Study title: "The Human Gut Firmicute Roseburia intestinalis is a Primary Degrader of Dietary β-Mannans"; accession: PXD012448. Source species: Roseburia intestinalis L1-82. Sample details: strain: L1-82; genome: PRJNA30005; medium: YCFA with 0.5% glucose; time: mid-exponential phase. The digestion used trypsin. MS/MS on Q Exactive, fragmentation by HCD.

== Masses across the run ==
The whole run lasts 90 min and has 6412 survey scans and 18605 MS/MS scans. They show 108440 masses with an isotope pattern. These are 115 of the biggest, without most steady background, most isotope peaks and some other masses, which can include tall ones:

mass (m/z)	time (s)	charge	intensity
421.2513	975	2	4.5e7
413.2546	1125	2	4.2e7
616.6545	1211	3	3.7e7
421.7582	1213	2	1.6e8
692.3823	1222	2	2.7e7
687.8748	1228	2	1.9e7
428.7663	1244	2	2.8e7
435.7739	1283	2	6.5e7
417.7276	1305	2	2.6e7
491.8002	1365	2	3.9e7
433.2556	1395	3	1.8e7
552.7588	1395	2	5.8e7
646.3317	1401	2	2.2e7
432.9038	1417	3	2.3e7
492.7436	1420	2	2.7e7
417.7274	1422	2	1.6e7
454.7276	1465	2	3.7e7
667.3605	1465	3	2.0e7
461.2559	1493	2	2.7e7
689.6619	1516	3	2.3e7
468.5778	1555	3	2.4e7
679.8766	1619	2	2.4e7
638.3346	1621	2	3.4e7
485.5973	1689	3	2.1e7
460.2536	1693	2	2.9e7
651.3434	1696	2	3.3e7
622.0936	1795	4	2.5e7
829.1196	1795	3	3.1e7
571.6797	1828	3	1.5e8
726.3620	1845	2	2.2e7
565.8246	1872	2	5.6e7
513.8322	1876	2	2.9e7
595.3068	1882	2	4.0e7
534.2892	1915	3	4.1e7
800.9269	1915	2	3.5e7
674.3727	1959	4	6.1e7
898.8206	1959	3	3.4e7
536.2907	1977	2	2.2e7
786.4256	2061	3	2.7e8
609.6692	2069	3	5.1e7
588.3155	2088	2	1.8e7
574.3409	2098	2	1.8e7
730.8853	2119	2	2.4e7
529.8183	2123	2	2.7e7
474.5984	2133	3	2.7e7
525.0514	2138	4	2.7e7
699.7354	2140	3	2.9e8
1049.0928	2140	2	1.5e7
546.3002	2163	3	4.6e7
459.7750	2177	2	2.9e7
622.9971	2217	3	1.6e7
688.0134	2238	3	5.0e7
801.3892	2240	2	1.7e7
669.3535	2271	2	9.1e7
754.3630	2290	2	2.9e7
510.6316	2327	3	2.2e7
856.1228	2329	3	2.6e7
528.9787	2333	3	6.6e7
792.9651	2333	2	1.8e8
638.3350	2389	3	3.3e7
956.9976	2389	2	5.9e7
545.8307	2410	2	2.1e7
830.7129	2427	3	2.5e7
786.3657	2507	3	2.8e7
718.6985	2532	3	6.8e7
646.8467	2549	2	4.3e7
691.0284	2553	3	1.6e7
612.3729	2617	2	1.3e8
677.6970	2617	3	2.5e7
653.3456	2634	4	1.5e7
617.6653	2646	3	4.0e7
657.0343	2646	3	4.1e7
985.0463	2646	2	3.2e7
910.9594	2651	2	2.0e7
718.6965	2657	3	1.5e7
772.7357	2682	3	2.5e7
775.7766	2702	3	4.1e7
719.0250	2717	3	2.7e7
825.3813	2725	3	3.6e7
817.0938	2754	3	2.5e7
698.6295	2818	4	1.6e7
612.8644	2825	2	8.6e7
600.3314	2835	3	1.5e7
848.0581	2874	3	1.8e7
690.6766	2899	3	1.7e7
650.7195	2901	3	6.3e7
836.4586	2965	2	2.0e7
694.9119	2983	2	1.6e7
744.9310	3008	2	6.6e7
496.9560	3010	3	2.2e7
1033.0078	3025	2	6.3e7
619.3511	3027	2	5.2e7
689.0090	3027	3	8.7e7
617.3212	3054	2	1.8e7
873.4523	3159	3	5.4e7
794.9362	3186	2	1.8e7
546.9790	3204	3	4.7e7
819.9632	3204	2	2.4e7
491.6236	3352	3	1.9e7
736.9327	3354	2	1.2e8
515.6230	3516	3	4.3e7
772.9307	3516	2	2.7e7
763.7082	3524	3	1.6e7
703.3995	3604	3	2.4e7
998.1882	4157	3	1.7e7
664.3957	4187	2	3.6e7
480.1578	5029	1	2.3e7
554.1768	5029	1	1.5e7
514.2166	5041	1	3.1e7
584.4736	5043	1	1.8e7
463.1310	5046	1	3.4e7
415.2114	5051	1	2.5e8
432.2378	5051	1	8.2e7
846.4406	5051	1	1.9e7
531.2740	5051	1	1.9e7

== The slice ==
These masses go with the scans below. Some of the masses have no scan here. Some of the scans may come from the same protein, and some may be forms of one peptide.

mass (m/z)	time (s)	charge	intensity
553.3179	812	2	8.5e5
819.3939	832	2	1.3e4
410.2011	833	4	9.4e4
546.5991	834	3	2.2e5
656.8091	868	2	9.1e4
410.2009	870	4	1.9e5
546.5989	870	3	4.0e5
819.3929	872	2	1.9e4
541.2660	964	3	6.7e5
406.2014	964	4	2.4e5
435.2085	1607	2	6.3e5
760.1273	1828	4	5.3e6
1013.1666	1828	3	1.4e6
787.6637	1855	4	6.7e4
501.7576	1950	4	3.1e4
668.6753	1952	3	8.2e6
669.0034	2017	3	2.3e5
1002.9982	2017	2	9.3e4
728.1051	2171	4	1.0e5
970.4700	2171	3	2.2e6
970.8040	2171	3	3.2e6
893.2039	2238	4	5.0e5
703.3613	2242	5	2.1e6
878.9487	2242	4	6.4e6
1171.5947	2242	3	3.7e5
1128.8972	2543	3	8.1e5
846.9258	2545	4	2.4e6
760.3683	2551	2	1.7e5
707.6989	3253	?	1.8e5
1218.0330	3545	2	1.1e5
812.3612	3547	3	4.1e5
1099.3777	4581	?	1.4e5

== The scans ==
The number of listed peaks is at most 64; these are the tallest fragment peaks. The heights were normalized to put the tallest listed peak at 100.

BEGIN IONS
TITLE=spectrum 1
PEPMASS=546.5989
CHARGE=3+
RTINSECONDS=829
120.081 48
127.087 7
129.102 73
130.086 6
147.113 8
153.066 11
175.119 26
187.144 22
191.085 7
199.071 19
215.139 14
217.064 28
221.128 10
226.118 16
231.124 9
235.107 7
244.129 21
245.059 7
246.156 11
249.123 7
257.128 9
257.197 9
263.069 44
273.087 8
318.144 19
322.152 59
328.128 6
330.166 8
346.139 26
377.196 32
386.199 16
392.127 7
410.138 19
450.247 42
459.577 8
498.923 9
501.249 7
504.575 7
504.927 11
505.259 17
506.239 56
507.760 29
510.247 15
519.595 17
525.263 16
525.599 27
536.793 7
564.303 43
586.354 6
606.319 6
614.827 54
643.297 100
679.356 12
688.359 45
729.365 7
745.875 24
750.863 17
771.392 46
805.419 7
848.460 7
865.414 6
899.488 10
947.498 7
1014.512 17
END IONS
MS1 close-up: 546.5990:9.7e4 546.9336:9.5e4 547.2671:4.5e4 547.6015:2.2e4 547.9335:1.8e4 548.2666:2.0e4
Top candidate: M[+15.9949]DFTLDKKHEMAR
Confidence: 0.99
Source protein: Acyl-CoA dehydrogenase, C-terminal domain protein (bcd, C7G575)
Matched peaks: 643.297 = y5+, 322.152 = y5++, 506.239 = y4+, 614.827 = y10++, 120.081 = imm. F, 771.392 = y6+, 688.359 = y11++, 263.069 = b2+, 564.303 = y9++, 450.247 = y7++, 377.196 = y3+, 507.760 = y8++, 525.599 = precursor-CH4SO+++ isotope, 346.139 = b3-CH4SO+, 175.119 = y1+, 745.875 = y12++, 187.144 = int. TL-CO, 244.129 = int. DK, 410.138 = b3+, 199.071 = b2-CH4SO+, 1014.512 = y8+, 525.263 = precursor-CH4SO+++, 386.199 = y6++, 215.139 = int. TL, 679.356 = y11-H2O++, 246.156 = y2+, 899.488 = y7+, 221.128 = int. FT-CO, 257.197 = int. KK, 330.166 = int. TLD, 245.059 = b2-H2O+, 249.123 = int. FT, 392.127 = b3-H2O+, 606.319 = y10-NH3++

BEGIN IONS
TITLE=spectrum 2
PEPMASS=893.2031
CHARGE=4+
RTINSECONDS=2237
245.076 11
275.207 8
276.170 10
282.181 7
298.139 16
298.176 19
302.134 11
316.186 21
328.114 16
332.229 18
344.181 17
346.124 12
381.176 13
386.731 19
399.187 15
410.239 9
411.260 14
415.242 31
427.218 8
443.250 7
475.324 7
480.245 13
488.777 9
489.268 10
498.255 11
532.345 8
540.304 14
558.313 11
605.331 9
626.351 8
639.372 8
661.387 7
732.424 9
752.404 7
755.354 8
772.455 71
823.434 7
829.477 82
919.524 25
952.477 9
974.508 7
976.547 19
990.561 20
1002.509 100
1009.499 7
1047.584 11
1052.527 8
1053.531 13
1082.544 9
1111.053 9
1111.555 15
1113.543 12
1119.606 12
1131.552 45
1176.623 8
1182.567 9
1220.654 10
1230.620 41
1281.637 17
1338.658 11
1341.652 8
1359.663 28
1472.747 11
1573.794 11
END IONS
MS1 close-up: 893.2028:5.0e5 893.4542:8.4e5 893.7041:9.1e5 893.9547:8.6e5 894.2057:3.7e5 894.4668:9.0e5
Top candidate: no reliable match

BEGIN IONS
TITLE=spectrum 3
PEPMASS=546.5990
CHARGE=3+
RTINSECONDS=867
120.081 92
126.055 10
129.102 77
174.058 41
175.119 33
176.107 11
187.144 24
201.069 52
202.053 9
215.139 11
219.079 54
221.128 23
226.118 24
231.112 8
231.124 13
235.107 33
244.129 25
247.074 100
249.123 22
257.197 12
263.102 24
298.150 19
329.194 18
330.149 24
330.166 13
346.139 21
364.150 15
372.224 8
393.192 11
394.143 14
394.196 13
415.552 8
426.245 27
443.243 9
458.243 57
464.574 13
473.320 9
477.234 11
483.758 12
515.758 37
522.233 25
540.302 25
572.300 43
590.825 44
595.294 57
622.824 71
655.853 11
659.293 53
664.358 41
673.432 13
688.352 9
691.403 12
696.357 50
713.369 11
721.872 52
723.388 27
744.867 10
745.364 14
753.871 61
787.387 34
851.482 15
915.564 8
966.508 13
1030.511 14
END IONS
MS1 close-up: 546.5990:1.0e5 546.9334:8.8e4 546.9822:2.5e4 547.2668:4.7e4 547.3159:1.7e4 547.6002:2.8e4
Top candidate: MDFTLDKKHEM[+15.9949]AR
Confidence: 0.99
Source protein: Acyl-CoA dehydrogenase, C-terminal domain protein (bcd, C7G575)
Matched peaks: 247.074 = b2+, 120.081 = imm. F, 622.824 = y10++, 753.871 = y12++, 458.243 = y7++, 595.294 = y5-CH4SO+, 219.079 = a2+, 659.293 = y5+, 721.872 = y12-CH4SO++, 696.357 = y11++, 590.825 = y10-CH4SO++, 572.300 = y9++, 664.358 = y11-CH4SO++, 515.758 = y8++, 787.387 = y6+, 235.107 = int. DF-CO, 175.119 = y1+, 426.245 = y7-CH4SO++, 723.388 = y6-CH4SO+, 540.302 = y9-CH4SO++, 522.233 = y4+, 244.129 = int. DK, 330.149 = y5++, 187.144 = int. TL-CO, 263.102 = int. DF, 221.128 = int. FT-CO, 249.123 = int. FT, 346.139 = int. DFT-H2O, 298.150 = y5-CH4SO++, 329.194 = y3-CH4SO+, 364.150 = int. DFT, 851.482 = y7-CH4SO+, 394.143 = b3+, 1030.511 = y8+, 745.364 = y12-NH3++, 464.574 = y11+++, 966.508 = y8-CH4SO+, 330.166 = int. TLD, 394.196 = y6++, 257.197 = int. KK, 483.758 = y8-CH4SO++, 393.192 = y3+, 477.234 = int. DFTL, 215.139 = int. TL, 744.867 = y12-H2O++, 415.552 = y10+++, 231.112 = int. FT-H2O, 372.224 = int. DKK

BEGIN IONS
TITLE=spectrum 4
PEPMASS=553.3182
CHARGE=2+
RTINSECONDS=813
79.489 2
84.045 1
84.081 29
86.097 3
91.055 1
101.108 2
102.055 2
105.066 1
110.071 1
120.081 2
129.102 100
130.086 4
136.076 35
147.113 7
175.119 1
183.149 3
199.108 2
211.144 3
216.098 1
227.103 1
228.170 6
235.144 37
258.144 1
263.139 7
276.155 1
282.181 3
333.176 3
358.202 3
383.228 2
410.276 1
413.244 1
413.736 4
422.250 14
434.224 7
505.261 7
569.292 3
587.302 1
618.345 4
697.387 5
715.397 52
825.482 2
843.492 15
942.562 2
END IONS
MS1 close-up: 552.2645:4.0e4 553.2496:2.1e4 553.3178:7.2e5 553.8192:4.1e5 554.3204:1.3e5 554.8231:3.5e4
Top candidate: YVKPLATGEK
Confidence: 0.99
Source protein: Acyl-CoA dehydrogenase, C-terminal domain protein (bcd, C7G575)
Matched peaks: 129.102 = y1-H2O+, 715.397 = y7+, 235.144 = a2+, 136.076 = imm. Y, 84.081 = imm. K-NH3, 843.492 = y8+, 422.250 = y8++, 147.113 = y1+, 505.261 = y5+, 434.224 = y4+, 263.139 = b2+, 228.170 = int. VK, 697.387 = y7-H2O+, 130.086 = y1-NH3+, 413.736 = y8-NH3++, 618.345 = y6+, 183.149 = int. PL-CO, 569.292 = int. PLATGE, 358.202 = y7++, 333.176 = y3+, 86.097 = imm. L/I, 282.181 = int. PLA, 211.144 = int. PL, 101.108 = imm. K, 825.482 = y8-H2O+, 942.562 = y9+, 102.055 = imm. E, 383.228 = int. PLAT, 413.244 = y8-H2O++, 258.144 = y2-H2O+, 84.045 = imm. E-H2O, 276.155 = y2+, 410.276 = int. KPLA

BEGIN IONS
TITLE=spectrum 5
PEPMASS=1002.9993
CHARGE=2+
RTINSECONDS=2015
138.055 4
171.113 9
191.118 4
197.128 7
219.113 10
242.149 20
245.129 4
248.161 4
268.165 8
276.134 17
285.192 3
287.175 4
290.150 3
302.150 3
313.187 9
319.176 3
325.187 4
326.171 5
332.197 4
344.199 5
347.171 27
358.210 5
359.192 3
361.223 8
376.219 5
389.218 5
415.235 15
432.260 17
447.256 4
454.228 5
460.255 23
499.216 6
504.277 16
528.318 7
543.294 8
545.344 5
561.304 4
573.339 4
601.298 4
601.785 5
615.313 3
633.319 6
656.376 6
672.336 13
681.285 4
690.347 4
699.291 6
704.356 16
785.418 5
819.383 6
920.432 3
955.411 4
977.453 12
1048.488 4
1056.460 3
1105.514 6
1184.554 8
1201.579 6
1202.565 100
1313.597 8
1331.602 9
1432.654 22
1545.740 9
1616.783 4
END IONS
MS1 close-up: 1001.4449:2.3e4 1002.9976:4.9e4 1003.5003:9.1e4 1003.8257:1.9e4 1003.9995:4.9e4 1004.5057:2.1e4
Top candidate: LGAFALTEPGAGTDAQ[+0.9840]GAQTK
Confidence: 0.99
Source protein: Acyl-CoA dehydrogenase, C-terminal domain protein (bcd, C7G575)
Matched peaks: 1202.565 = y13+, 347.171 = int. GAFA, 460.255 = b5+, 1432.654 = y15+, 242.149 = b3+, 432.260 = a5+, 276.134 = int. GAF, 504.277 = y5+, 704.356 = y7+, 977.453 = y10+, 219.113 = int. AF, 1331.602 = y14+, 1545.740 = y16+, 171.113 = b2+, 1184.554 = y13-H2O+, 361.223 = a4+, 1313.597 = y14-H2O+, 633.319 = y6+, 1105.514 = y12+, 819.383 = y8+, 499.216 = int. PGAGTD, 656.376 = b7-H2O+, 389.218 = b4+, 545.344 = a6+, 785.418 = b8-H2O+, 601.785 = y13++, 376.219 = y3+, 358.210 = y3-H2O+, 573.339 = b6+, 248.161 = y2+, 191.118 = int. AF-CO, 332.197 = int. FAL, 1048.488 = y11+, 1616.783 = y17+, 447.256 = y4+, 615.313 = y6-H2O+, 359.192 = y3-NH3+, 290.150 = int. AFA, 920.432 = y9+

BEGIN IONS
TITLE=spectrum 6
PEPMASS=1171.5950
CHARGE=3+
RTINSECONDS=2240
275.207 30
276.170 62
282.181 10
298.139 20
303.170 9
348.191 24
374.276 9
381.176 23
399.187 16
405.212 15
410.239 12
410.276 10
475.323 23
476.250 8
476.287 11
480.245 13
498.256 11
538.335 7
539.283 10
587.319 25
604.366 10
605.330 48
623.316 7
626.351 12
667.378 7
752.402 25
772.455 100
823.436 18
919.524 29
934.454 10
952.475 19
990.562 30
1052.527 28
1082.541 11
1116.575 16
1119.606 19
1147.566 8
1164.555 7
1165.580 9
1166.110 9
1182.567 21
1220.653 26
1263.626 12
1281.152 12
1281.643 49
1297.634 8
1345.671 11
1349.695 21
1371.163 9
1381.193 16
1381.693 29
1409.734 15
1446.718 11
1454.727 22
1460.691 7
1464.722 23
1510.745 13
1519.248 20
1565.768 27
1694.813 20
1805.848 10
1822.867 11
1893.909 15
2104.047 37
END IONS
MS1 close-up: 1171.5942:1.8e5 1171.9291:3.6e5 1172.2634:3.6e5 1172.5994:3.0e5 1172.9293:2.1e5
Top candidate: SLFKEFAETEVKPLAQETDETEAFPAETVKK
Confidence: 0.99
Source protein: Acyl-CoA dehydrogenase, C-terminal domain protein (bcd, C7G575)
Matched peaks: 772.455 = y7+, 276.170 = int. FK, 1281.643 = b11+, 605.330 = b5+, 2104.047 = y19+, 275.207 = y2+, 990.562 = y9+, 919.524 = y8+, 1381.693 = y25++ isotope, 1052.527 = y19++, 1565.768 = y14+, 1220.653 = y11+, 752.402 = b6+, 587.319 = b5-H2O+, 348.191 = b3+, 475.323 = y4+, 1464.722 = y13+, 1454.727 = y26++, 1349.695 = y12+, 1182.567 = b10+, 1519.248 = y27++, 1694.813 = y15+, 298.139 = int. PAE, 1119.606 = y10+, 952.475 = b8+, 823.436 = b7+, 399.187 = int. PAET, 1116.575 = y20++, 1381.193 = y25++, 1409.734 = b12+, 405.212 = int. FKE, 1893.909 = y17+, 626.351 = int. PAETVK, 1263.626 = b11-H2O+, 1281.152 = y23++, 410.239 = int. PLAQ, 476.287 = b4+, 1082.541 = b19++, 498.256 = int. PAETV, 1345.671 = y24++, 1822.867 = y16+, 1446.718 = y13-H2O+, 539.283 = int. PLAQE, 604.366 = y5+, 282.181 = int. PLA, 410.276 = int. KPLA, 1805.848 = y16-NH3+, 303.170 = b5++, 1371.163 = b24++, 374.276 = y3+, 1166.110 = y21++, 476.250 = int. KEFA, 1297.634 = b23++, 1164.555 = b10-H2O+

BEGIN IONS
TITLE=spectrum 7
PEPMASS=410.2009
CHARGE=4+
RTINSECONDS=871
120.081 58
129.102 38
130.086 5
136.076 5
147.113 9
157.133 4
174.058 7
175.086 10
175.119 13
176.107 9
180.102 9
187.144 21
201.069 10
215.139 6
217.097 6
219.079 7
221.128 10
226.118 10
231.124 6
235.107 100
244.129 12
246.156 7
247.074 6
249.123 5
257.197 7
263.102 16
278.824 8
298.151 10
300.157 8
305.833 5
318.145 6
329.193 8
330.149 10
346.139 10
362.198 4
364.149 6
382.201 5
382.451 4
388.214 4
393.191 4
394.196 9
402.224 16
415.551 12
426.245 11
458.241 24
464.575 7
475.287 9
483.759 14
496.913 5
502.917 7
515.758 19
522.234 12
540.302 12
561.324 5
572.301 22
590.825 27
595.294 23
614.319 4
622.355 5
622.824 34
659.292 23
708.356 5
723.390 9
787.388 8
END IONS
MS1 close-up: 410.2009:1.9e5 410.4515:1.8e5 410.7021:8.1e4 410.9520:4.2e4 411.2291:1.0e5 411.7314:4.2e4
The same neutral mass as scan 3, at another charge and at about the same time. Shared peaks include that scan's y6+, y6++, y7++, y8++, y9++, y10++, y10+++ and y11+++.
Top candidate: MDFTLDKKHEM[+15.9949]AR
Confidence: 0.99
Source protein: Acyl-CoA dehydrogenase, C-terminal domain protein (bcd, C7G575)
Matched peaks: 120.081 = imm. F, 622.824 = y10++, 590.825 = y10-CH4SO++, 458.241 = y7++, 595.294 = y5-CH4SO+, 659.292 = y5+, 572.301 = y9++, 515.758 = y8++, 483.759 = y8-CH4SO++, 175.119 = y1+, 415.551 = y10+++, 522.234 = y4+, 540.302 = y9-CH4SO++, 426.245 = y7-CH4SO++, 346.139 = int. DFT-H2O, 298.151 = y5-CH4SO++, 330.149 = y5++, 394.196 = y6++, 723.390 = y6-CH4SO+, 787.388 = y6+, 329.193 = y3-CH4SO+, 502.917 = y12+++, 219.079 = a2+, 246.156 = y2+, 464.575 = y11+++, 364.149 = int. DFT, 247.074 = b2+, 305.833 = y7+++, 362.198 = y6-CH4SO++, 393.191 = y3+

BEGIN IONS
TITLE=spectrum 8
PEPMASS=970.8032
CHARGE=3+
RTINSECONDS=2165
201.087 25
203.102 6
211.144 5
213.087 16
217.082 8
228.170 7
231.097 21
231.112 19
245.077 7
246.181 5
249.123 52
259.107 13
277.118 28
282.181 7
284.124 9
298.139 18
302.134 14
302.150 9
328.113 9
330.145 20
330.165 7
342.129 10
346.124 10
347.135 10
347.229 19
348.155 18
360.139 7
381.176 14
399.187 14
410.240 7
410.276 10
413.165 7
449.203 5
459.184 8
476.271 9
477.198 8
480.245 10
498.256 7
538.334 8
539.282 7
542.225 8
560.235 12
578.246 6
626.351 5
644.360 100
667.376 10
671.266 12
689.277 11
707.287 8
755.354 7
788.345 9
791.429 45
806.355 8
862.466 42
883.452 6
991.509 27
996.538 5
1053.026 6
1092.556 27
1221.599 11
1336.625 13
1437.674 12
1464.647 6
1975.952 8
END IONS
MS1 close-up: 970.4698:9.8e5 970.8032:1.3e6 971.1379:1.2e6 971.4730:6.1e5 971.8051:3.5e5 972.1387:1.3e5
Top candidate: EFAETEVKPLAQETDETEAFPAETVK as its M+1 isotope
Confidence: 0.85
Lower-ranked matches: EFAETEVKPLAQ[+0.9840]ETDETEAFPAETVK 0.15
Source protein: Acyl-CoA dehydrogenase, C-terminal domain protein (bcd, C7G575)
Matched peaks (first sequence): 644.360 = y6+, 249.123 = a2+, 791.429 = y7+, 862.466 = y8+, 277.118 = b2+, 1092.556 = y10+, 991.509 = y9+, 201.087 = int. AE, 231.097 = int. ET, 330.145 = b3-H2O+, 347.229 = y3+, 298.139 = int. PAE, 348.155 = b3+, 213.087 = int. ET-H2O, 399.187 = int. PAET, 302.134 = int. AET, 1336.625 = y12+, 259.107 = b2-H2O+, 1437.674 = y13+, 560.235 = b5-H2O+, 689.277 = b6-H2O+, 1221.599 = y11+, 346.124 = int. ETD, 410.276 = int. KPLA, 342.129 = int. ETE-H2O, 284.124 = int. AET-H2O, 328.113 = int. ETD-H2O, 476.271 = y4+, 788.345 = b7-H2O+, 707.287 = b6+, 459.184 = b4-H2O+, 477.198 = b4+, 217.082 = int. TD, 1975.952 = y18+, 806.355 = b7+, 245.077 = int. DE, 282.181 = int. PLA, 410.240 = int. PLAQ, 330.165 = int. TEV, 360.139 = int. ETE, 539.282 = int. PLAQE, 498.256 = int. PAETV, 228.170 = y2-H2O+, 578.246 = b5+, 203.102 = int. ET-CO, 449.203 = a4+, 246.181 = y2+, 211.144 = int. PL, 626.351 = y6-H2O+

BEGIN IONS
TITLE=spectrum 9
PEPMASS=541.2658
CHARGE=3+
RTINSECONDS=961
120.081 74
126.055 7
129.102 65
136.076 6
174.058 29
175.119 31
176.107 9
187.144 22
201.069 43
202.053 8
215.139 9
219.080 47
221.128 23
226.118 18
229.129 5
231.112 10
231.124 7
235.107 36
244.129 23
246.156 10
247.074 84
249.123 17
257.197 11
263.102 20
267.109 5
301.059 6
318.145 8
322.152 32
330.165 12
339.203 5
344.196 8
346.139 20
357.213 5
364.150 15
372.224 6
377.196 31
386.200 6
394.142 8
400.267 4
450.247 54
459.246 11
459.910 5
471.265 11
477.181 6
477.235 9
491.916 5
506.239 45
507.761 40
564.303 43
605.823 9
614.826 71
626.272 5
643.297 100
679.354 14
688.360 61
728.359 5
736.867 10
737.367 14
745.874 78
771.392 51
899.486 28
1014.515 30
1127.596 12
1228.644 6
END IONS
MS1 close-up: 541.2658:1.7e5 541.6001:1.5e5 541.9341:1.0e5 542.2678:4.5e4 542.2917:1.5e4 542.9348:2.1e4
Against scan 7, this peptide measures about 16.00 Da lighter. Recurring here: that scan's b2+, y1+ and y2+. Moved by the same mass, divided by the ion's charge: that scan's y3+ to 377.196, y4+ to 506.239, y5+ to 643.297, y5++ to 322.152, y6+ to 771.392.
Top candidate: MDFTLDKKHEMAR
Confidence: 0.99
Source protein: Acyl-CoA dehydrogenase, C-terminal domain protein (bcd, C7G575)
Matched peaks: 643.297 = y5+, 247.074 = b2+, 745.874 = y12++, 120.081 = imm. F, 614.826 = y10++, 688.360 = y11++, 450.247 = y7++, 771.392 = y6+, 219.080 = a2+, 506.239 = y4+, 564.303 = y9++, 507.761 = y8++, 235.107 = int. DF-CO, 322.152 = y5++, 175.119 = y1+, 377.196 = y3+, 1014.515 = y8+, 899.486 = y7+, 221.128 = int. FT-CO, 244.129 = int. DK, 187.144 = int. TL-CO, 346.139 = int. DFT-H2O, 263.102 = int. DF, 249.123 = int. FT, 364.150 = int. DFT, 737.367 = y12-NH3++, 679.354 = y11-H2O++, 330.165 = int. TLD, 1127.596 = y9+, 257.197 = int. KK, 459.246 = y11+++, 246.156 = y2+, 231.112 = int. FT-H2O, 736.867 = y12-H2O++, 215.139 = int. TL, 605.823 = y10-H2O++, 477.235 = int. DFTL, 394.142 = b3+, 372.224 = int. DKK, 386.200 = y6++, 1228.644 = y10+, 477.181 = b4-H2O+, 357.213 = int. LDK, 267.109 = int. HE, 626.272 = y5-NH3+, 229.129 = y2-NH3+

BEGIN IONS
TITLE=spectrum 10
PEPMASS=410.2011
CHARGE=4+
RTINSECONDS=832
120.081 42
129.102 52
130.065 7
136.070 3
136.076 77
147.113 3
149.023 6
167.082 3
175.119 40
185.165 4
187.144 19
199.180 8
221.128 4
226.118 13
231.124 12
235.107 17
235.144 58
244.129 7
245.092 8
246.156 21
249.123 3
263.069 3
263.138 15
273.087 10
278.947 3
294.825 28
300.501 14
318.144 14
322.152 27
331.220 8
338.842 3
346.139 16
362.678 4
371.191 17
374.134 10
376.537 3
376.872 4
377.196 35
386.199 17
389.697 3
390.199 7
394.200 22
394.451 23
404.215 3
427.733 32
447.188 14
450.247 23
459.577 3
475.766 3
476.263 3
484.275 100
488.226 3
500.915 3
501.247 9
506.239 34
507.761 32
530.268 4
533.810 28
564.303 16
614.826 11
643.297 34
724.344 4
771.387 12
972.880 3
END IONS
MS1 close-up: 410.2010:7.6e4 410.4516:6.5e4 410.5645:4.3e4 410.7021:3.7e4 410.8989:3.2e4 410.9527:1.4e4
Same neutral mass as scan 1, at another charge and at about the same time. Recurring here: scan 1's y5+, y5++, y6+, y6++, y7++, y8++, y9++ and y10++.
Top candidate: M[+15.9949]DFTLDKKHEMAR
Confidence: 0.99
Source protein: Acyl-CoA dehydrogenase, C-terminal domain protein (bcd, C7G575)
Matched peaks: 120.081 = imm. F, 175.119 = y1+, 377.196 = y3+, 643.297 = y5+, 506.239 = y4+, 507.761 = y8++, 322.152 = y5++, 450.247 = y7++, 394.451 = precursor-CH4SO++++ isotope, 394.200 = precursor-CH4SO++++, 246.156 = y2+, 386.199 = y6++, 346.139 = b3-CH4SO+, 564.303 = y9++, 447.188 = b4-CH4SO+, 300.501 = y7+++, 771.387 = y6+, 614.826 = y10++, 376.872 = y9+++ isotope, 338.842 = y8+++, 376.537 = y9+++, 263.069 = b2+, 488.226 = y4-H2O+

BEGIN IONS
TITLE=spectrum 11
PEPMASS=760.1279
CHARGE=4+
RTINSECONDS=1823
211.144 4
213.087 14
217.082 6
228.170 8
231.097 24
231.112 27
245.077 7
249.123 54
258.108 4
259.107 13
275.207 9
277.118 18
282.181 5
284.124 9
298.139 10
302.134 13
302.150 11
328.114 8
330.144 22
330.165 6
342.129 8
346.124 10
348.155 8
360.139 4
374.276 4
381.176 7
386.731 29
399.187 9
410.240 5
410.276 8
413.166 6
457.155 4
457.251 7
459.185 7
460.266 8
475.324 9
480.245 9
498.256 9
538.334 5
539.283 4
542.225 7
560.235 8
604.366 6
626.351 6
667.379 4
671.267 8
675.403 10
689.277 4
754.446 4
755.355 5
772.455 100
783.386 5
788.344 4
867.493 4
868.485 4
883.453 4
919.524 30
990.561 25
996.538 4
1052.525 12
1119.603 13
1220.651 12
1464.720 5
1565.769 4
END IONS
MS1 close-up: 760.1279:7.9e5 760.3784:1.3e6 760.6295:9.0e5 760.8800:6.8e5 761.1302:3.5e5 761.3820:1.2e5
Compared with scan 6, the neutral mass is about 475.28 Da lighter. Recurring here: scan 6's y7+, y8+, y9+, y10+, y11+, y13+, y14+ and y19++. Moved by the same mass: scan 6's b6+ to 277.118 (b2+ here), b7+ to 348.155 (b3+ here).
Top candidate: EFAETEVKPLAQETDETEAFPAETVKK
Confidence: 0.99
Source protein: Acyl-CoA dehydrogenase, C-terminal domain protein (bcd, C7G575)
Matched peaks: 772.455 = y7+, 249.123 = a2+, 919.524 = y8+, 386.731 = y7++, 990.561 = y9+, 231.097 = int. ET, 330.144 = b3-H2O+, 277.118 = b2+, 213.087 = int. ET-H2O, 1119.603 = y10+, 302.134 = int. AET, 259.107 = b2-H2O+, 1220.651 = y11+, 1052.525 = y19++, 298.139 = int. PAE, 675.403 = y6+, 346.124 = int. ETD, 275.207 = y2+, 284.124 = int. AET-H2O, 475.324 = y4+, 399.187 = int. PAET, 498.256 = int. PAETV, 228.170 = int. VK, 460.266 = y8++, 410.276 = int. KPLA, 328.114 = int. ETD-H2O, 342.129 = int. ETE-H2O, 560.235 = b5-H2O+, 348.155 = b3+, 459.185 = b4-H2O+, 245.077 = int. DE, 330.165 = int. TEV, 604.366 = y5+, 217.082 = int. TD, 626.351 = int. PAETVK, 282.181 = int. PLA, 1464.720 = y13+, 783.386 = y14++, 410.240 = int. PLAQ, 689.277 = b6-H2O+, 211.144 = int. PL, 788.344 = b7-H2O+, 539.283 = int. PLAQE, 374.276 = y3+, 754.446 = y7-H2O+, 258.108 = int. QE, 360.139 = int. ETE, 1565.769 = y14+

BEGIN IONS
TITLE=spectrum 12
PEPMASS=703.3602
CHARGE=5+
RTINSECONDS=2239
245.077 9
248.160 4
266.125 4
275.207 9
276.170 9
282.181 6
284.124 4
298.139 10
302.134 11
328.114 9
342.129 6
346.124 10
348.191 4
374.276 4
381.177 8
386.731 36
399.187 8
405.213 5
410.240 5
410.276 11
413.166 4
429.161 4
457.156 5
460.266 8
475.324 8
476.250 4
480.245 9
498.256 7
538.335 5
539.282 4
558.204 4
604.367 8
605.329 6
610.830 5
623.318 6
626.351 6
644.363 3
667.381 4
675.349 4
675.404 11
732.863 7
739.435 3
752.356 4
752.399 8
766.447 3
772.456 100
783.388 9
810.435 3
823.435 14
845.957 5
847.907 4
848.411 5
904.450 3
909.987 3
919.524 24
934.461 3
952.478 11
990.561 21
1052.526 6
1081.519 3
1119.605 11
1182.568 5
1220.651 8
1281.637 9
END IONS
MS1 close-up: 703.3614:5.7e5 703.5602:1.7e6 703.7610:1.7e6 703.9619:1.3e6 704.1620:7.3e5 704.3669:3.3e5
Same neutral mass as scan 6, at another charge and at about the same time. The peaks in common include scan 6's y4+, y5+, y7+, y8+, y9+, y10+, y11+ and y19++.
Top candidate: SLFKEFAETEVKPLAQETDETEAFPAETVKK
Confidence: 0.99
Source protein: Acyl-CoA dehydrogenase, C-terminal domain protein (bcd, C7G575)
Matched peaks: 772.456 = y7+, 386.731 = y7++, 919.524 = y8+, 990.561 = y9+, 823.435 = b7+, 302.134 = int. AET, 1119.605 = y10+, 952.478 = b8+, 675.404 = y6+, 410.276 = int. KPLA, 346.124 = int. ETD, 298.139 = int. PAE, 328.114 = int. ETD-H2O, 275.207 = y2+, 783.388 = y14++, 1281.637 = b11+, 245.077 = int. DE, 276.170 = int. FK, 475.324 = y4+, 460.266 = y8++, 399.187 = int. PAET, 604.367 = y5+, 1220.651 = y11+, 752.399 = b6+, 498.256 = int. PAETV, 732.863 = y13++, 282.181 = int. PLA, 605.329 = b5+, 1052.526 = y19++, 626.351 = int. PAETVK, 410.240 = int. PLAQ, 1182.568 = b10+, 610.830 = y11++, 405.213 = int. FKE, 845.957 = b15++, 848.411 = y15++ isotope, 476.250 = int. KEFA, 675.349 = y12++, 539.282 = int. PLAQE, 374.276 = y3+, 847.907 = y15++, 348.191 = b3+, 284.124 = int. AET-H2O, 810.435 = b14++, 934.461 = b8-H2O+, 909.987 = b16++

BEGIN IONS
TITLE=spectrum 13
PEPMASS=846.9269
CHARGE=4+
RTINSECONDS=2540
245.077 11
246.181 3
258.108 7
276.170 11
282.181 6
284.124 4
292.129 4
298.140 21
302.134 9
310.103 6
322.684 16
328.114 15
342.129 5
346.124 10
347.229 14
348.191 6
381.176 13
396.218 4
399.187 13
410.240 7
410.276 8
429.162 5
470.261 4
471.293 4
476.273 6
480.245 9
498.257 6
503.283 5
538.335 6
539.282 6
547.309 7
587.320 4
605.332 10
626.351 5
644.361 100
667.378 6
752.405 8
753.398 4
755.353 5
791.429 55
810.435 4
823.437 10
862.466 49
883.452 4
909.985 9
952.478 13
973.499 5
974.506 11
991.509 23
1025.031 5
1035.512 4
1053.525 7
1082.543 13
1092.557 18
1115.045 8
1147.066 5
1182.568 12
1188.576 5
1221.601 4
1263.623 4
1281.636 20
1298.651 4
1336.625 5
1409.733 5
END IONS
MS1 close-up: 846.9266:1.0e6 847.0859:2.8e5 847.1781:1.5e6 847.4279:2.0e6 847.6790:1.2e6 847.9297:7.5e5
Relative to scan 6, the neutral mass is about 128.08 Da lighter. The peaks in common include scan 6's b5+, b6+, b7+, b8+, b10+, b11+, b12+ and b19++. Shifted by that mass: that scan's y5+ to 476.273 (y4+ here), y7+ to 644.361 (y6+ here), y8+ to 791.429 (y7+ here), y9+ to 862.466 (y8+ here), y10+ to 991.509 (y9+ here).
Top candidate: SLFKEFAETEVKPLAQETDETEAFPAETVK
Confidence: 0.99
Source protein: Acyl-CoA dehydrogenase, C-terminal domain protein (bcd, C7G575)
Matched peaks: 644.361 = y6+, 791.429 = y7+, 862.466 = y8+, 991.509 = y9+, 298.140 = int. PAE, 1281.636 = b11+, 1092.557 = y10+, 322.684 = y6++, 328.114 = int. ETD-H2O, 347.229 = y3+, 399.187 = int. PAET, 952.478 = b8+, 1082.543 = b19++, 1182.568 = b10+, 245.077 = int. DE, 276.170 = int. FK, 974.506 = b17++, 823.437 = b7+, 605.332 = b5+, 346.124 = int. ETD, 302.134 = int. AET, 909.985 = b16++, 752.405 = b6+, 410.276 = int. KPLA, 258.108 = int. QE, 410.240 = int. PLAQ, 547.309 = y5+, 1053.525 = b9+, 282.181 = int. PLA, 539.282 = int. PLAQE, 476.273 = y4+, 498.257 = int. PAETV, 348.191 = b3+, 1147.066 = b20++, 626.351 = y6-H2O+, 1409.733 = b12+, 1336.625 = y12+, 1188.576 = b21-H2O++, 1025.031 = b18++, 973.499 = y9-H2O+, 1263.623 = b11-H2O+, 587.320 = b5-H2O+, 1221.601 = y11+, 396.218 = y7++, 810.435 = b14++, 284.124 = int. AET-H2O, 1035.512 = b9-H2O+, 246.181 = y2+

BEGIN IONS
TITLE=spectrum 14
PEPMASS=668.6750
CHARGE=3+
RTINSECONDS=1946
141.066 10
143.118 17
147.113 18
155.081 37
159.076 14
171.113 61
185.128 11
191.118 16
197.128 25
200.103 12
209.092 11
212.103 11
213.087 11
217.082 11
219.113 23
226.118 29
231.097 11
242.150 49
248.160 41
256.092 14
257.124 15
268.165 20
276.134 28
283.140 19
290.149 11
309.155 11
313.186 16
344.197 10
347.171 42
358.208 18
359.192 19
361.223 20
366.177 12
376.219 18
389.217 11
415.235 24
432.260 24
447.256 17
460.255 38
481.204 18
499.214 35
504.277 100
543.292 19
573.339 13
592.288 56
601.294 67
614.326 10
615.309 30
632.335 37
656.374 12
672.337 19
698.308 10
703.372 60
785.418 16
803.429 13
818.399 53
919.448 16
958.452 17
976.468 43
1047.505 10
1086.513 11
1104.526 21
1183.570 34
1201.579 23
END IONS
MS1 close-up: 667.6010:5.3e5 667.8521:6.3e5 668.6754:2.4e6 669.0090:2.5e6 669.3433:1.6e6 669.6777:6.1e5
Compared with scan 5, the neutral mass is about 0.98 Da lighter. The peaks in common include that scan's b3+, b4+, b5+, b6+, y2+, y3+, y4+ and y5+. Shifted by that mass: scan 5's y6+ to 632.335, y7+ to 703.372, y8+ to 818.399, y9+ to 919.448, y10+ to 976.468.
Top candidate: LGAFALTEPGAGTDAQGAQTK
Confidence: 0.99
Source protein: Acyl-CoA dehydrogenase, C-terminal domain protein (bcd, C7G575)
Matched peaks: 504.277 = y5+, 601.294 = y13++, 171.113 = b2+, 703.372 = y7+, 592.288 = y13-H2O++, 818.399 = y8+, 242.150 = b3+, 976.468 = y10+, 347.171 = int. GAFA, 248.160 = y2+, 460.255 = b5+, 155.081 = int. PG, 632.335 = y6+, 499.214 = int. PGAGTD, 1183.570 = y13-H2O+, 615.309 = y6-NH3+, 226.118 = int. PGA, 276.134 = int. GAF, 432.260 = a5+, 219.113 = int. AF, 1201.579 = y13+, 1104.526 = y12+, 361.223 = a4+, 283.140 = int. PGAG, 359.192 = y3-NH3+, 147.113 = y1+, 358.208 = y3-H2O+, 376.219 = y3+, 958.452 = y10-H2O+, 447.256 = y4+, 143.118 = a2+, 919.448 = y9+, 191.118 = int. AF-CO, 785.418 = b8-H2O+, 257.124 = int. AQG, 159.076 = int. GT, 803.429 = b8+, 573.339 = b6+, 200.103 = int. AQ, 656.374 = b7-H2O+, 185.128 = int. AL, 217.082 = int. TD, 290.149 = int. AFA, 231.097 = int. TE, 213.087 = int. TE-H2O, 1086.513 = y12-H2O+, 389.217 = b4+, 614.326 = y6-H2O+, 141.066 = int. GT-H2O, 1047.505 = y11+

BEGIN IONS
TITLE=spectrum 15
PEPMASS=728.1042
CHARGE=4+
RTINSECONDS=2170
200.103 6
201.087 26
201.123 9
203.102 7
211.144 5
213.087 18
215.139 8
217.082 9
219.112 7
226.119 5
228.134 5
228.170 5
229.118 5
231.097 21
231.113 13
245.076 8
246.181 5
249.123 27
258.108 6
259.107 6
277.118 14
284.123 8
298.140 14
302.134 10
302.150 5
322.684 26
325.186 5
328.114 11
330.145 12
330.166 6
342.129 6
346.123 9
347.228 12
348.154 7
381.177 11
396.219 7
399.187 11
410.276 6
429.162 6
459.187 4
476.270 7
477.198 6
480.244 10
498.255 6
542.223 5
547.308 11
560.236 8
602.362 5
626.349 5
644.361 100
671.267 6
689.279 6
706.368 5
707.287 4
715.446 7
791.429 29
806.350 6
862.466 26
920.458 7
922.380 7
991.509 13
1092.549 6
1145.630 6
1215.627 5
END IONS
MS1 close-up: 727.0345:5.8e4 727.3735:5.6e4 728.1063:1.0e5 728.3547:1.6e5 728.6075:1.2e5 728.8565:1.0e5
Against scan 11, this peptide measures about 128.09 Da lighter. Shared peaks include scan 11's b2+ and b3+. Shifted by that mass: scan 11's y3+ to 246.181 (y2+ here), y4+ to 347.228 (y3+ here), y5+ to 476.270 (y4+ here), y6+ to 547.308 (y5+ here), y7+ to 644.361 (y6+ here).
Top candidate: EFAETEVKPLAQETDETEAFPAETVK
Confidence: 0.99
Source protein: Acyl-CoA dehydrogenase, C-terminal domain protein (bcd, C7G575)
Matched peaks: 644.361 = y6+, 791.429 = y7+, 249.123 = a2+, 322.684 = y6++, 201.087 = int. AE, 862.466 = y8+, 231.097 = int. ET, 213.087 = int. ET-H2O, 298.140 = int. PAE, 277.118 = b2+, 991.509 = y9+, 330.145 = b3-H2O+, 347.228 = y3+, 547.308 = y5+, 328.114 = int. ETD-H2O, 399.187 = int. PAET, 302.134 = int. AET, 346.123 = int. ETD, 217.082 = int. TD, 201.123 = int. TV, 245.076 = int. DE, 560.236 = b5-H2O+, 284.123 = int. AET-H2O, 203.102 = int. ET-CO, 219.112 = int. FA, 396.219 = y7++, 476.270 = y4+, 348.154 = b3+, 259.107 = b2-H2O+, 200.103 = int. AQ, 410.276 = int. KPLA, 689.279 = b6-H2O+, 258.108 = int. QE, 806.350 = b7+, 330.166 = int. TEV, 1092.549 = y10+, 498.255 = int. PAETV, 477.198 = b4+, 229.118 = int. EV, 626.349 = y6-H2O+, 211.144 = int. PL, 246.181 = y2+, 1215.627 = b11+, 228.170 = y2-H2O+, 459.187 = b4-H2O+, 707.287 = b6+

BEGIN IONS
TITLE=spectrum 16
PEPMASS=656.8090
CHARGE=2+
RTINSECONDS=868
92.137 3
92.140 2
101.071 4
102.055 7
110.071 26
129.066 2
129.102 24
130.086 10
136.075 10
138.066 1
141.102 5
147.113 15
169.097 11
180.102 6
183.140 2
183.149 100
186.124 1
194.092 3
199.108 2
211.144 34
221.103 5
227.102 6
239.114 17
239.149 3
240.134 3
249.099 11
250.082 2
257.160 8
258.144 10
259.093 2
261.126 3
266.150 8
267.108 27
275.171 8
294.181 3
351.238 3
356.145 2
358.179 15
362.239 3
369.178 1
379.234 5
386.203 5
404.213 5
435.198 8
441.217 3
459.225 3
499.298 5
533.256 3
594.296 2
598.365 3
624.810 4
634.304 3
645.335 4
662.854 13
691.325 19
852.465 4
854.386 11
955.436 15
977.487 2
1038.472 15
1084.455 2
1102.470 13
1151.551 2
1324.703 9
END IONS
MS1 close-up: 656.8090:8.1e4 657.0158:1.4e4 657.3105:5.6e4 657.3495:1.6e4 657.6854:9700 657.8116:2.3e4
Top candidate: PIM[+15.9949]TYGTEEQK
Confidence: 0.99
Source protein: Acyl-CoA dehydrogenase, C-terminal domain protein (bcd, C7G575)
Matched peaks: 183.149 = a2+, 211.144 = b2+, 129.102 = y1-H2O+, 691.325 = y6+, 358.179 = b3+, 955.436 = y8+, 147.113 = y1+, 1038.472 = y9-CH4SO+, 1102.470 = y9+, 854.386 = y7+, 130.086 = y1-NH3+, 258.144 = y2-NH3+, 136.075 = imm. Y, 275.171 = y2+, 257.160 = y2-H2O+, 102.055 = imm. E, 386.203 = y3-H2O+, 404.213 = y3+, 101.071 = imm. Q, 624.810 = precursor-CH4SO++, 294.181 = b3-CH4SO+, 634.304 = y5+, 459.225 = b4+, 261.126 = int. IM[+15.9949], 533.256 = y4+, 441.217 = b4-H2O+, 259.093 = int. EE, 1151.551 = y10-CH4SO+, 1084.455 = y9-H2O+

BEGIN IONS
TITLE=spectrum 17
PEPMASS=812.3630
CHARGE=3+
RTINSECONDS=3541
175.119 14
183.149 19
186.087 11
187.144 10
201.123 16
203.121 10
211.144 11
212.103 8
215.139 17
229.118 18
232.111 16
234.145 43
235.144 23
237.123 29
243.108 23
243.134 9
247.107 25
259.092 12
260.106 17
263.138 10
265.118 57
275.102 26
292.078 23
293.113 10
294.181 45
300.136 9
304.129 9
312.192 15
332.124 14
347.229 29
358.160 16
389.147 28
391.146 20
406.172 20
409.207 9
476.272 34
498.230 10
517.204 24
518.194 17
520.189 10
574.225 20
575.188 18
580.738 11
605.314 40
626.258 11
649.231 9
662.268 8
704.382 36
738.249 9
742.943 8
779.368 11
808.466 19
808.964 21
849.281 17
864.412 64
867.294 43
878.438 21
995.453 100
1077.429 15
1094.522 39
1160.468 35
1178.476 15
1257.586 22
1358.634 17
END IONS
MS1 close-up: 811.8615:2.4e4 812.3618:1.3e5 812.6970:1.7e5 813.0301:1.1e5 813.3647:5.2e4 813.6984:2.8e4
Top candidate: EYGGQGC[+57.0215]DPLTYVMC[+57.0215]VEELSK
Confidence: 0.99
Source protein: Acyl-CoA dehydrogenase, C-terminal domain protein (bcd, C7G575)
Matched peaks: 995.453 = y8+, 864.412 = y7+, 265.118 = a2+, 294.181 = int. PLT-H2O, 867.294 = b8+, 234.145 = y2+, 605.314 = y5+, 1094.522 = y9+, 704.382 = y6+, 1160.468 = b11-H2O+, 476.272 = y4+, 347.229 = y3+, 389.147 = b4-H2O+, 275.102 = b2-H2O+, 517.204 = b5-H2O+, 235.144 = int. YV-CO, 292.078 = int. MC[+57.0215], 243.108 = int. GGQ, 1257.586 = y10+, 574.225 = b6-H2O+, 406.172 = int. YGGQ, 391.146 = int. VMC[+57.0215], 183.149 = int. PL-CO, 229.118 = int. VE, 260.106 = int. C[+57.0215]V, 1358.634 = y11+, 215.139 = int. LT, 518.194 = int. C[+57.0215]VEE, 849.281 = b8-H2O+, 232.111 = int. C[+57.0215]V-CO, 358.160 = int. VEE, 201.123 = int. LS, 1178.476 = b11+, 312.192 = int. PLT, 1077.429 = b10+, 332.124 = b3-H2O+, 259.092 = int. EE, 211.144 = int. PL, 186.087 = int. GQ, 263.138 = int. YV, 498.230 = y8++, 520.189 = int. MC[+57.0215]VE, 293.113 = b2+, 187.144 = int. LT-CO, 243.134 = int. EL

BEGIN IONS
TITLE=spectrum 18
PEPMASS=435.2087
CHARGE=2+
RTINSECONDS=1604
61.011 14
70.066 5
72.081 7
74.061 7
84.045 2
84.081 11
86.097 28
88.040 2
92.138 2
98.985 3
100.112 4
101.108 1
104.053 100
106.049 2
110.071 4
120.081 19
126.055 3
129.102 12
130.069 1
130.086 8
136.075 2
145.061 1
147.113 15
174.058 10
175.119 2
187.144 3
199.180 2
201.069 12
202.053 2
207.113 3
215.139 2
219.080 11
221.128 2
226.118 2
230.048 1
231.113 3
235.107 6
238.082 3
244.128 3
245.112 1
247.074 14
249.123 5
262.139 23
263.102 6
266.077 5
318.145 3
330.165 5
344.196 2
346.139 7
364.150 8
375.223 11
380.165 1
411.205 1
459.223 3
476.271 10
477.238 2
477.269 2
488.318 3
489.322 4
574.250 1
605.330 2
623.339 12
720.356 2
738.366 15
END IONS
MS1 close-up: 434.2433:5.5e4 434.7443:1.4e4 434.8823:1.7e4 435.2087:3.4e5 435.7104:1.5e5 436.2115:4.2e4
Relative to scan 9, this peptide measures about 752.37 Da lighter. Recurring here: that scan's b2+. Shifted by that mass: that scan's y7+ to 147.113 (y1+ here), y8+ to 262.139 (y2+ here), y9+ to 375.223 (y3+ here), y10+ to 476.271 (y4+ here).
Top candidate: MDFTLDK
Confidence: 0.99
Source protein: Acyl-CoA dehydrogenase, C-terminal domain protein (bcd, C7G575)
Matched peaks: 104.053 = imm. M, 86.097 = imm. L/I, 262.139 = y2+, 120.081 = imm. F, 738.366 = y6+, 147.113 = y1+, 247.074 = b2+, 623.339 = y5+, 129.102 = y1-H2O+, 84.081 = imm. K-NH3, 375.223 = y3+, 219.080 = a2+, 476.271 = y4+, 364.150 = int. DFT, 130.086 = y1-NH3+, 346.139 = int. DFT-H2O, 74.061 = imm. T, 263.102 = int. DF, 235.107 = int. DF-CO, 330.165 = int. TLD, 249.123 = int. FT, 187.144 = int. TL-CO, 244.128 = y2-H2O+, 231.113 = int. FT-H2O, 221.128 = int. FT-CO, 88.040 = imm. D, 215.139 = int. TL, 720.356 = y6-H2O+, 605.330 = y5-H2O+, 101.108 = imm. K, 245.112 = y2-NH3+

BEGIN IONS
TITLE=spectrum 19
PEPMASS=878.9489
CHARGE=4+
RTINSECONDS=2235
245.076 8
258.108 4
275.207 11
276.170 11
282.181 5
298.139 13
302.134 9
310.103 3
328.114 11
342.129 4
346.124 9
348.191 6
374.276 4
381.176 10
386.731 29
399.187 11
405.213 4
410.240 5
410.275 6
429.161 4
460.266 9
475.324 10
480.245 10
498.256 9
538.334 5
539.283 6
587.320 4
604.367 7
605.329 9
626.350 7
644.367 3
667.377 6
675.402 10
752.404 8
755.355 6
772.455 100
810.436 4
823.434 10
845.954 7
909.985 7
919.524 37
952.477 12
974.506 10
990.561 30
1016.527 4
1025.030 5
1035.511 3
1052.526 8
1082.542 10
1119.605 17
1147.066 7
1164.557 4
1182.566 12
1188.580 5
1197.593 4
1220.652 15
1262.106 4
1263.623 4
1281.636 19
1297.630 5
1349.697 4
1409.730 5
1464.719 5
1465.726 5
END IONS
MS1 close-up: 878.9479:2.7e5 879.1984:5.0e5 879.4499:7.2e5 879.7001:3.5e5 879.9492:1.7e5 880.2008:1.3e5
Same neutral mass as scan 12, in a different charge state and at about the same time. Recurring here: scan 12's y7+, y7++, y8+, y8++, y9+, y10+, y11+ and y19++.
Top candidate: SLFKEFAETEVKPLAQETDETEAFPAETVKK
Confidence: 0.99
Source protein: Acyl-CoA dehydrogenase, C-terminal domain protein (bcd, C7G575)
Matched peaks: 772.455 = y7+, 919.524 = y8+, 990.561 = y9+, 386.731 = y7++, 1281.636 = b11+, 1119.605 = y10+, 1220.652 = y11+, 298.139 = int. PAE, 952.477 = b8+, 1182.566 = b10+, 275.207 = y2+, 328.114 = int. ETD-H2O, 276.170 = int. FK, 399.187 = int. PAET, 1082.542 = b19++, 675.402 = y6+, 475.324 = y4+, 823.434 = b7+, 974.506 = b17++, 460.266 = y8++, 346.124 = int. ETD, 302.134 = int. AET, 605.329 = b5+, 498.256 = int. PAETV, 1052.526 = y19++, 245.076 = int. DE, 752.404 = b6+, 626.350 = int. PAETVK, 604.367 = y5+, 1147.066 = b20++, 909.985 = b16++, 845.954 = b15++, 539.283 = int. PLAQE, 410.275 = int. KPLA, 348.191 = b3+, 1025.030 = b18++, 282.181 = int. PLA, 1409.730 = b12+, 1188.580 = b21-H2O++, 1465.726 = y13+ isotope, 1464.719 = y13+, 1297.630 = b23++, 410.240 = int. PLAQ, 1197.593 = b21++, 374.276 = y3+, 810.436 = b14++, 1263.623 = b11-H2O+, 587.320 = b5-H2O+, 1164.557 = b10-H2O+, 1349.697 = y12+, 1262.106 = b22++, 258.108 = int. QE, 405.213 = int. FKE, 1035.511 = b9-H2O+

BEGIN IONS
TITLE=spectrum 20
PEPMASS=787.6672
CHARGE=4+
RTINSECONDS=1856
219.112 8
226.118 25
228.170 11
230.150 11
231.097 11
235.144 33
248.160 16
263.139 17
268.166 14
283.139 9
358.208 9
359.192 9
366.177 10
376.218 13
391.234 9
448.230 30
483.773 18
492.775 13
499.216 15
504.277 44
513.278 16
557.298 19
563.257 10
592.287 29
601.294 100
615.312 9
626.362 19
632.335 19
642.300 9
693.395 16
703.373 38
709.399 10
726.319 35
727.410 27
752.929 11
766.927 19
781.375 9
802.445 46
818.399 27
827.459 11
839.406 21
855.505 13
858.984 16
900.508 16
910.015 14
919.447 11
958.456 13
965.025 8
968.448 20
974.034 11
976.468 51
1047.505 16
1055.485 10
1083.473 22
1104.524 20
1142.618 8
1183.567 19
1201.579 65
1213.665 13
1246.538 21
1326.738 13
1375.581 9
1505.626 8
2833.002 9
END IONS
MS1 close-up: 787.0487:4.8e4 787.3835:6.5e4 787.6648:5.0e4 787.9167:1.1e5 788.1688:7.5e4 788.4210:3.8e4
Against scan 14, the neutral mass is about 1143.64 Da heavier. Shared peaks include scan 14's y7+, y8+, y9+, y10+, y11+, y12+, y13+ and y13++.
Top candidate: YVKPLATGEK[+57.0215]LGAFALTEPGAGTDAQGAQTK
Confidence: 0.60
Lower-ranked matches: YVKPLATGE[+57.0215]KLGAFALTEPGAGTDAQGAQTK 0.10
Source protein: Acyl-CoA dehydrogenase, C-terminal domain protein (bcd, C7G575), if the peptide is right
Matched peaks (first sequence): 601.294 = y13++, 1201.579 = y13+, 976.468 = y10+, 802.445 = b15++, 504.277 = y5+, 703.373 = y7+, 235.144 = a2+, 592.287 = y13-H2O++, 818.399 = y8+, 226.118 = int. PGA, 1104.524 = y12+, 766.927 = b14++, 1183.567 = y13-H2O+, 632.335 = y6+, 263.139 = b2+, 900.508 = b17-H2O++, 1047.505 = y11+, 248.160 = y2+, 858.984 = b16++, 693.395 = b13++, 499.216 = int. PGAGTD, 376.218 = y3+, 958.456 = y10-H2O+, 919.447 = y9+, 974.034 = b18++, 230.150 = y2-H2O+, 228.170 = int. VK, 231.097 = int. TE, 359.192 = y3-NH3+, 615.312 = y6-NH3+, 391.234 = b3+, 358.208 = y3-H2O+, 283.139 = int. PGAG, 965.025 = b18-H2O++, 219.112 = int. AF

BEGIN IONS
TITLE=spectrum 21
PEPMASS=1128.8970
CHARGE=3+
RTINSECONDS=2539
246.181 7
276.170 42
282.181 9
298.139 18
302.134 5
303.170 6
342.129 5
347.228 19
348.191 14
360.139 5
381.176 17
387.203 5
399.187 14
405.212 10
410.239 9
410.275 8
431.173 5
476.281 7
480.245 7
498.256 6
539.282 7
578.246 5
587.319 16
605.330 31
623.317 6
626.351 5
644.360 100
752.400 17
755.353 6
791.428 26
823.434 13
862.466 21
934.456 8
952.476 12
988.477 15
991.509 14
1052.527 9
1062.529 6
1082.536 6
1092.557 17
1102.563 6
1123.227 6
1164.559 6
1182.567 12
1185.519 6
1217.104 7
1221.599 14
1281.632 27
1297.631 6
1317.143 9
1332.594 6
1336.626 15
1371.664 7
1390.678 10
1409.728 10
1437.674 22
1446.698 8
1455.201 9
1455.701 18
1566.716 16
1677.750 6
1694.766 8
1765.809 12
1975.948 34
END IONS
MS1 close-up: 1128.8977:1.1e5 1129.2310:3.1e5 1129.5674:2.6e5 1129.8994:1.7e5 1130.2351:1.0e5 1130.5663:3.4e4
Same neutral mass as scan 13, in a different charge state and at about the same time. The peaks in common include scan 13's y3+, y6+, y7+, y8+, y9+, y10+, y11+ and y12+.
Top candidate: SLFKEFAETEVKPLAQETDETEAFPAETVK
Confidence: 0.99
Source protein: Acyl-CoA dehydrogenase, C-terminal domain protein (bcd, C7G575)
Matched peaks: 644.360 = y6+, 276.170 = int. FK, 1975.948 = y18+, 605.330 = b5+, 1281.632 = b11+, 791.428 = y7+, 1437.674 = y13+, 862.466 = y8+, 347.228 = y3+, 1455.701 = b26++ isotope, 298.139 = int. PAE, 1092.557 = y10+, 752.400 = b6+, 587.319 = b5-H2O+, 1566.716 = y14+, 1336.626 = y12+, 988.477 = y18++, 1221.599 = y11+, 399.187 = int. PAET, 348.191 = b3+, 991.509 = y9+, 823.434 = b7+, 1182.567 = b10+, 952.476 = b8+, 1765.809 = y16+, 1390.678 = y25++, 1409.728 = b12+, 405.212 = int. FKE, 410.239 = int. PLAQ, 1455.201 = b26++, 1052.527 = y19++, 282.181 = int. PLA, 1317.143 = y24++, 1694.766 = y15+, 410.275 = int. KPLA, 1446.698 = b26-NH3++, 246.181 = y2+, 1217.104 = y22++, 539.282 = int. PLAQE, 476.281 = b4+, 303.170 = b5++, 1677.750 = y15-NH3+, 498.256 = int. PAETV, 1082.536 = b19++, 1123.227 = precursor-NH3+++, 1297.631 = b23++, 1164.559 = b10-H2O+, 626.351 = y6-H2O+, 342.129 = int. ETE-H2O, 360.139 = int. ETE, 387.203 = int. AFPA, 302.134 = int. AET

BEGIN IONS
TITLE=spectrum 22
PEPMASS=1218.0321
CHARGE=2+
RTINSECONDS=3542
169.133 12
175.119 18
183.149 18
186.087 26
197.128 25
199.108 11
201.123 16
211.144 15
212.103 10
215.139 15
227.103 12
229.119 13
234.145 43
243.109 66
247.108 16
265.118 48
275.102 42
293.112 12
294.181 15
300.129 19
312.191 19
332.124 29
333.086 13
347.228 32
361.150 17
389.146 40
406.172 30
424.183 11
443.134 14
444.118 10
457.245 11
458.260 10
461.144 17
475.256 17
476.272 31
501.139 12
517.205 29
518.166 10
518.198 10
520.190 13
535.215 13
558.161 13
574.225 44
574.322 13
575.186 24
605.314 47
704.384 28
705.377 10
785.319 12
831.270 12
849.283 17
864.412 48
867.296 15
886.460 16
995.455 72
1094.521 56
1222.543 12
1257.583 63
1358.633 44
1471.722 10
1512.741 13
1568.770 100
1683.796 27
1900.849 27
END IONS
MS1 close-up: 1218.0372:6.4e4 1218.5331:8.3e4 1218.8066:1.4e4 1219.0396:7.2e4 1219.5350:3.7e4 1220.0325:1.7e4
Same neutral mass as scan 17, at another charge and at about the same time. Recurring here: scan 17's y4+, y5+, y6+, y7+, y8+, y9+, y10+ and y11+.
Top candidate: EYGGQGC[+57.0215]DPLTYVMC[+57.0215]VEELSK
Confidence: 0.99
Source protein: Acyl-CoA dehydrogenase, C-terminal domain protein (bcd, C7G575)
Matched peaks: 1568.770 = y13+, 995.455 = y8+, 243.109 = int. GGQ, 1257.583 = y10+, 1094.521 = y9+, 864.412 = y7+, 265.118 = a2+, 605.314 = y5+, 1358.633 = y11+, 574.225 = b6-H2O+, 234.145 = y2+, 275.102 = b2-H2O+, 389.146 = b4-H2O+, 347.228 = y3+, 476.272 = y4+, 406.172 = int. YGGQ, 332.124 = b3-H2O+, 517.205 = b5-H2O+, 704.384 = y6+, 1683.796 = y14+, 1900.849 = y16+, 186.087 = int. GQ, 197.128 = int. LT-H2O, 300.129 = int. GGQG, 312.191 = int. PLT, 183.149 = int. PL-CO, 461.144 = int. QGC[+57.0215]D, 475.256 = int. PLTY, 849.283 = b8-H2O+, 201.123 = int. LS, 867.296 = b8+, 294.181 = int. PLT-H2O, 215.139 = int. LT, 211.144 = int. PL, 229.119 = int. VE, 574.322 = int. PLTYV, 520.190 = int. MC[+57.0215]VE, 333.086 = int. GC[+57.0215]D, 535.215 = b5+, 293.112 = b2+, 458.260 = y4-H2O+, 1471.722 = y12+

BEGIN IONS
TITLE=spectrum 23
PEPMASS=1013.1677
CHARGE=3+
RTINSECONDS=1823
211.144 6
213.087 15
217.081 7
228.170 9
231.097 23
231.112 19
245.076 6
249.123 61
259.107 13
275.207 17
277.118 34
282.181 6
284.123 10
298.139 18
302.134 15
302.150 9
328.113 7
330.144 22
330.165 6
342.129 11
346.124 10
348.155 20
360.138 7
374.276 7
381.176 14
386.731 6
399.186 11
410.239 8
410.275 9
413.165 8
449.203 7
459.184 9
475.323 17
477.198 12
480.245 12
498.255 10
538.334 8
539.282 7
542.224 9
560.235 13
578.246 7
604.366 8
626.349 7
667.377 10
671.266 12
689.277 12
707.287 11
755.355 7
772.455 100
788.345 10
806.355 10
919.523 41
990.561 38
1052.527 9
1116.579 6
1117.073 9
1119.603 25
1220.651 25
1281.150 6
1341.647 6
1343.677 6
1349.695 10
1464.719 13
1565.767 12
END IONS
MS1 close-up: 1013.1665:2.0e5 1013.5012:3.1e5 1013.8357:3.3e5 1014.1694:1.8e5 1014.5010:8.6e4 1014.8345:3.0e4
Same neutral mass as scan 11, in a different charge state and at about the same time. The peaks in common include that scan's y7++, y8+, y9+, y10+, y11+, y13+, y14+ and y19++.
Top candidate: EFAETEVKPLAQETDETEAFPAETVKK
Confidence: 0.99
Source protein: Acyl-CoA dehydrogenase, C-terminal domain protein (bcd, C7G575)
Matched peaks: 772.455 = y7+, 249.123 = a2+, 919.523 = y8+, 990.561 = y9+, 277.118 = b2+, 1119.603 = y10+, 1220.651 = y11+, 231.097 = int. ET, 330.144 = b3-H2O+, 348.155 = b3+, 298.139 = int. PAE, 475.323 = y4+, 275.207 = y2+, 302.134 = int. AET, 213.087 = int. ET-H2O, 259.107 = b2-H2O+, 1464.719 = y13+, 560.235 = b5-H2O+, 689.277 = b6-H2O+, 477.198 = b4+, 1565.767 = y14+, 707.287 = b6+, 399.186 = int. PAET, 342.129 = int. ETE-H2O, 346.124 = int. ETD, 788.345 = b7-H2O+, 1349.695 = y12+, 806.355 = b7+, 498.255 = int. PAETV, 284.123 = int. AET-H2O, 410.275 = int. KPLA, 1052.527 = y19++, 459.184 = b4-H2O+, 1117.073 = y20++ isotope, 228.170 = int. VK, 410.239 = int. PLAQ, 604.366 = y5+, 539.282 = int. PLAQE, 328.113 = int. ETD-H2O, 360.138 = int. ETE, 374.276 = y3+, 578.246 = b5+, 626.349 = int. PAETVK, 449.203 = a4+, 217.081 = int. TD, 330.165 = int. TEV, 1281.150 = y23++, 245.076 = int. DE, 211.144 = int. PL, 1343.677 = b12+, 386.731 = y7++, 1116.579 = y20++, 282.181 = int. PLA

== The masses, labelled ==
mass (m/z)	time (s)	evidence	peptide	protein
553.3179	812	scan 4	YVKPLATGEK	bcd
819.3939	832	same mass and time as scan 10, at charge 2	M[+15.9949]DFTLDKKHEMAR	bcd
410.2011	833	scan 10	M[+15.9949]DFTLDKKHEMAR	bcd
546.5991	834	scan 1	M[+15.9949]DFTLDKKHEMAR	bcd
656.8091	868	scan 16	PIM[+15.9949]TYGTEEQK	bcd
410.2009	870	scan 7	MDFTLDKKHEM[+15.9949]AR	bcd
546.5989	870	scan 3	MDFTLDKKHEM[+15.9949]AR	bcd
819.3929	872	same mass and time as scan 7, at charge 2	MDFTLDKKHEM[+15.9949]AR	bcd
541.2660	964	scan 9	MDFTLDKKHEMAR	bcd
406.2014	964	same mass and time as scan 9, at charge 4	MDFTLDKKHEMAR	bcd
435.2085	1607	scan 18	MDFTLDK	bcd
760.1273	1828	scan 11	EFAETEVKPLAQETDETEAFPAETVKK	bcd
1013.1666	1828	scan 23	EFAETEVKPLAQETDETEAFPAETVKK	bcd
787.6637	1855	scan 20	YVKPLATGEK[+57.0215]LGAFALTEPGAGTDAQGAQTK (uncertain)	bcd, if the peptide is right
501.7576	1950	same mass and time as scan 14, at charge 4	LGAFALTEPGAGTDAQGAQTK	bcd
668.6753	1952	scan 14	LGAFALTEPGAGTDAQGAQTK	bcd
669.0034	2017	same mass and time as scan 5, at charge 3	LGAFALTEPGAGTDAQ[+0.9840]GAQTK	bcd
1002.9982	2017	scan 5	LGAFALTEPGAGTDAQ[+0.9840]GAQTK	bcd
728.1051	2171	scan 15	EFAETEVKPLAQETDETEAFPAETVK	bcd
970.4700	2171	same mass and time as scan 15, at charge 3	EFAETEVKPLAQETDETEAFPAETVK	bcd
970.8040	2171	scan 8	EFAETEVKPLAQETDETEAFPAETVK as its M+1 isotope	bcd
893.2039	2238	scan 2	unlabelled	-
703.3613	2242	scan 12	SLFKEFAETEVKPLAQETDETEAFPAETVKK	bcd
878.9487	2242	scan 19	SLFKEFAETEVKPLAQETDETEAFPAETVKK	bcd
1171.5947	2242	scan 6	SLFKEFAETEVKPLAQETDETEAFPAETVKK	bcd
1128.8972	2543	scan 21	SLFKEFAETEVKPLAQETDETEAFPAETVK	bcd
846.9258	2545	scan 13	SLFKEFAETEVKPLAQETDETEAFPAETVK	bcd
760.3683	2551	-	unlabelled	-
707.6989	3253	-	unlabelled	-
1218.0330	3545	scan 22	EYGGQGC[+57.0215]DPLTYVMC[+57.0215]VEELSK	bcd
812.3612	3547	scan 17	EYGGQGC[+57.0215]DPLTYVMC[+57.0215]VEELSK	bcd
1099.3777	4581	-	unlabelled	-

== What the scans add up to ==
- Scans 1, 3, 4, 5, 6, 7, 8, 9, 10, 11, 12, 13, 14, 15, 16, 17, 18, 19, 21, 22 and 23: 10 peptides of Acyl-CoA dehydrogenase, C-terminal domain protein (bcd, C7G575). These scans cover residues 1-44, 58-78, 97-107 and 110-140 of its 384 residues. Scan 20 may belong here too.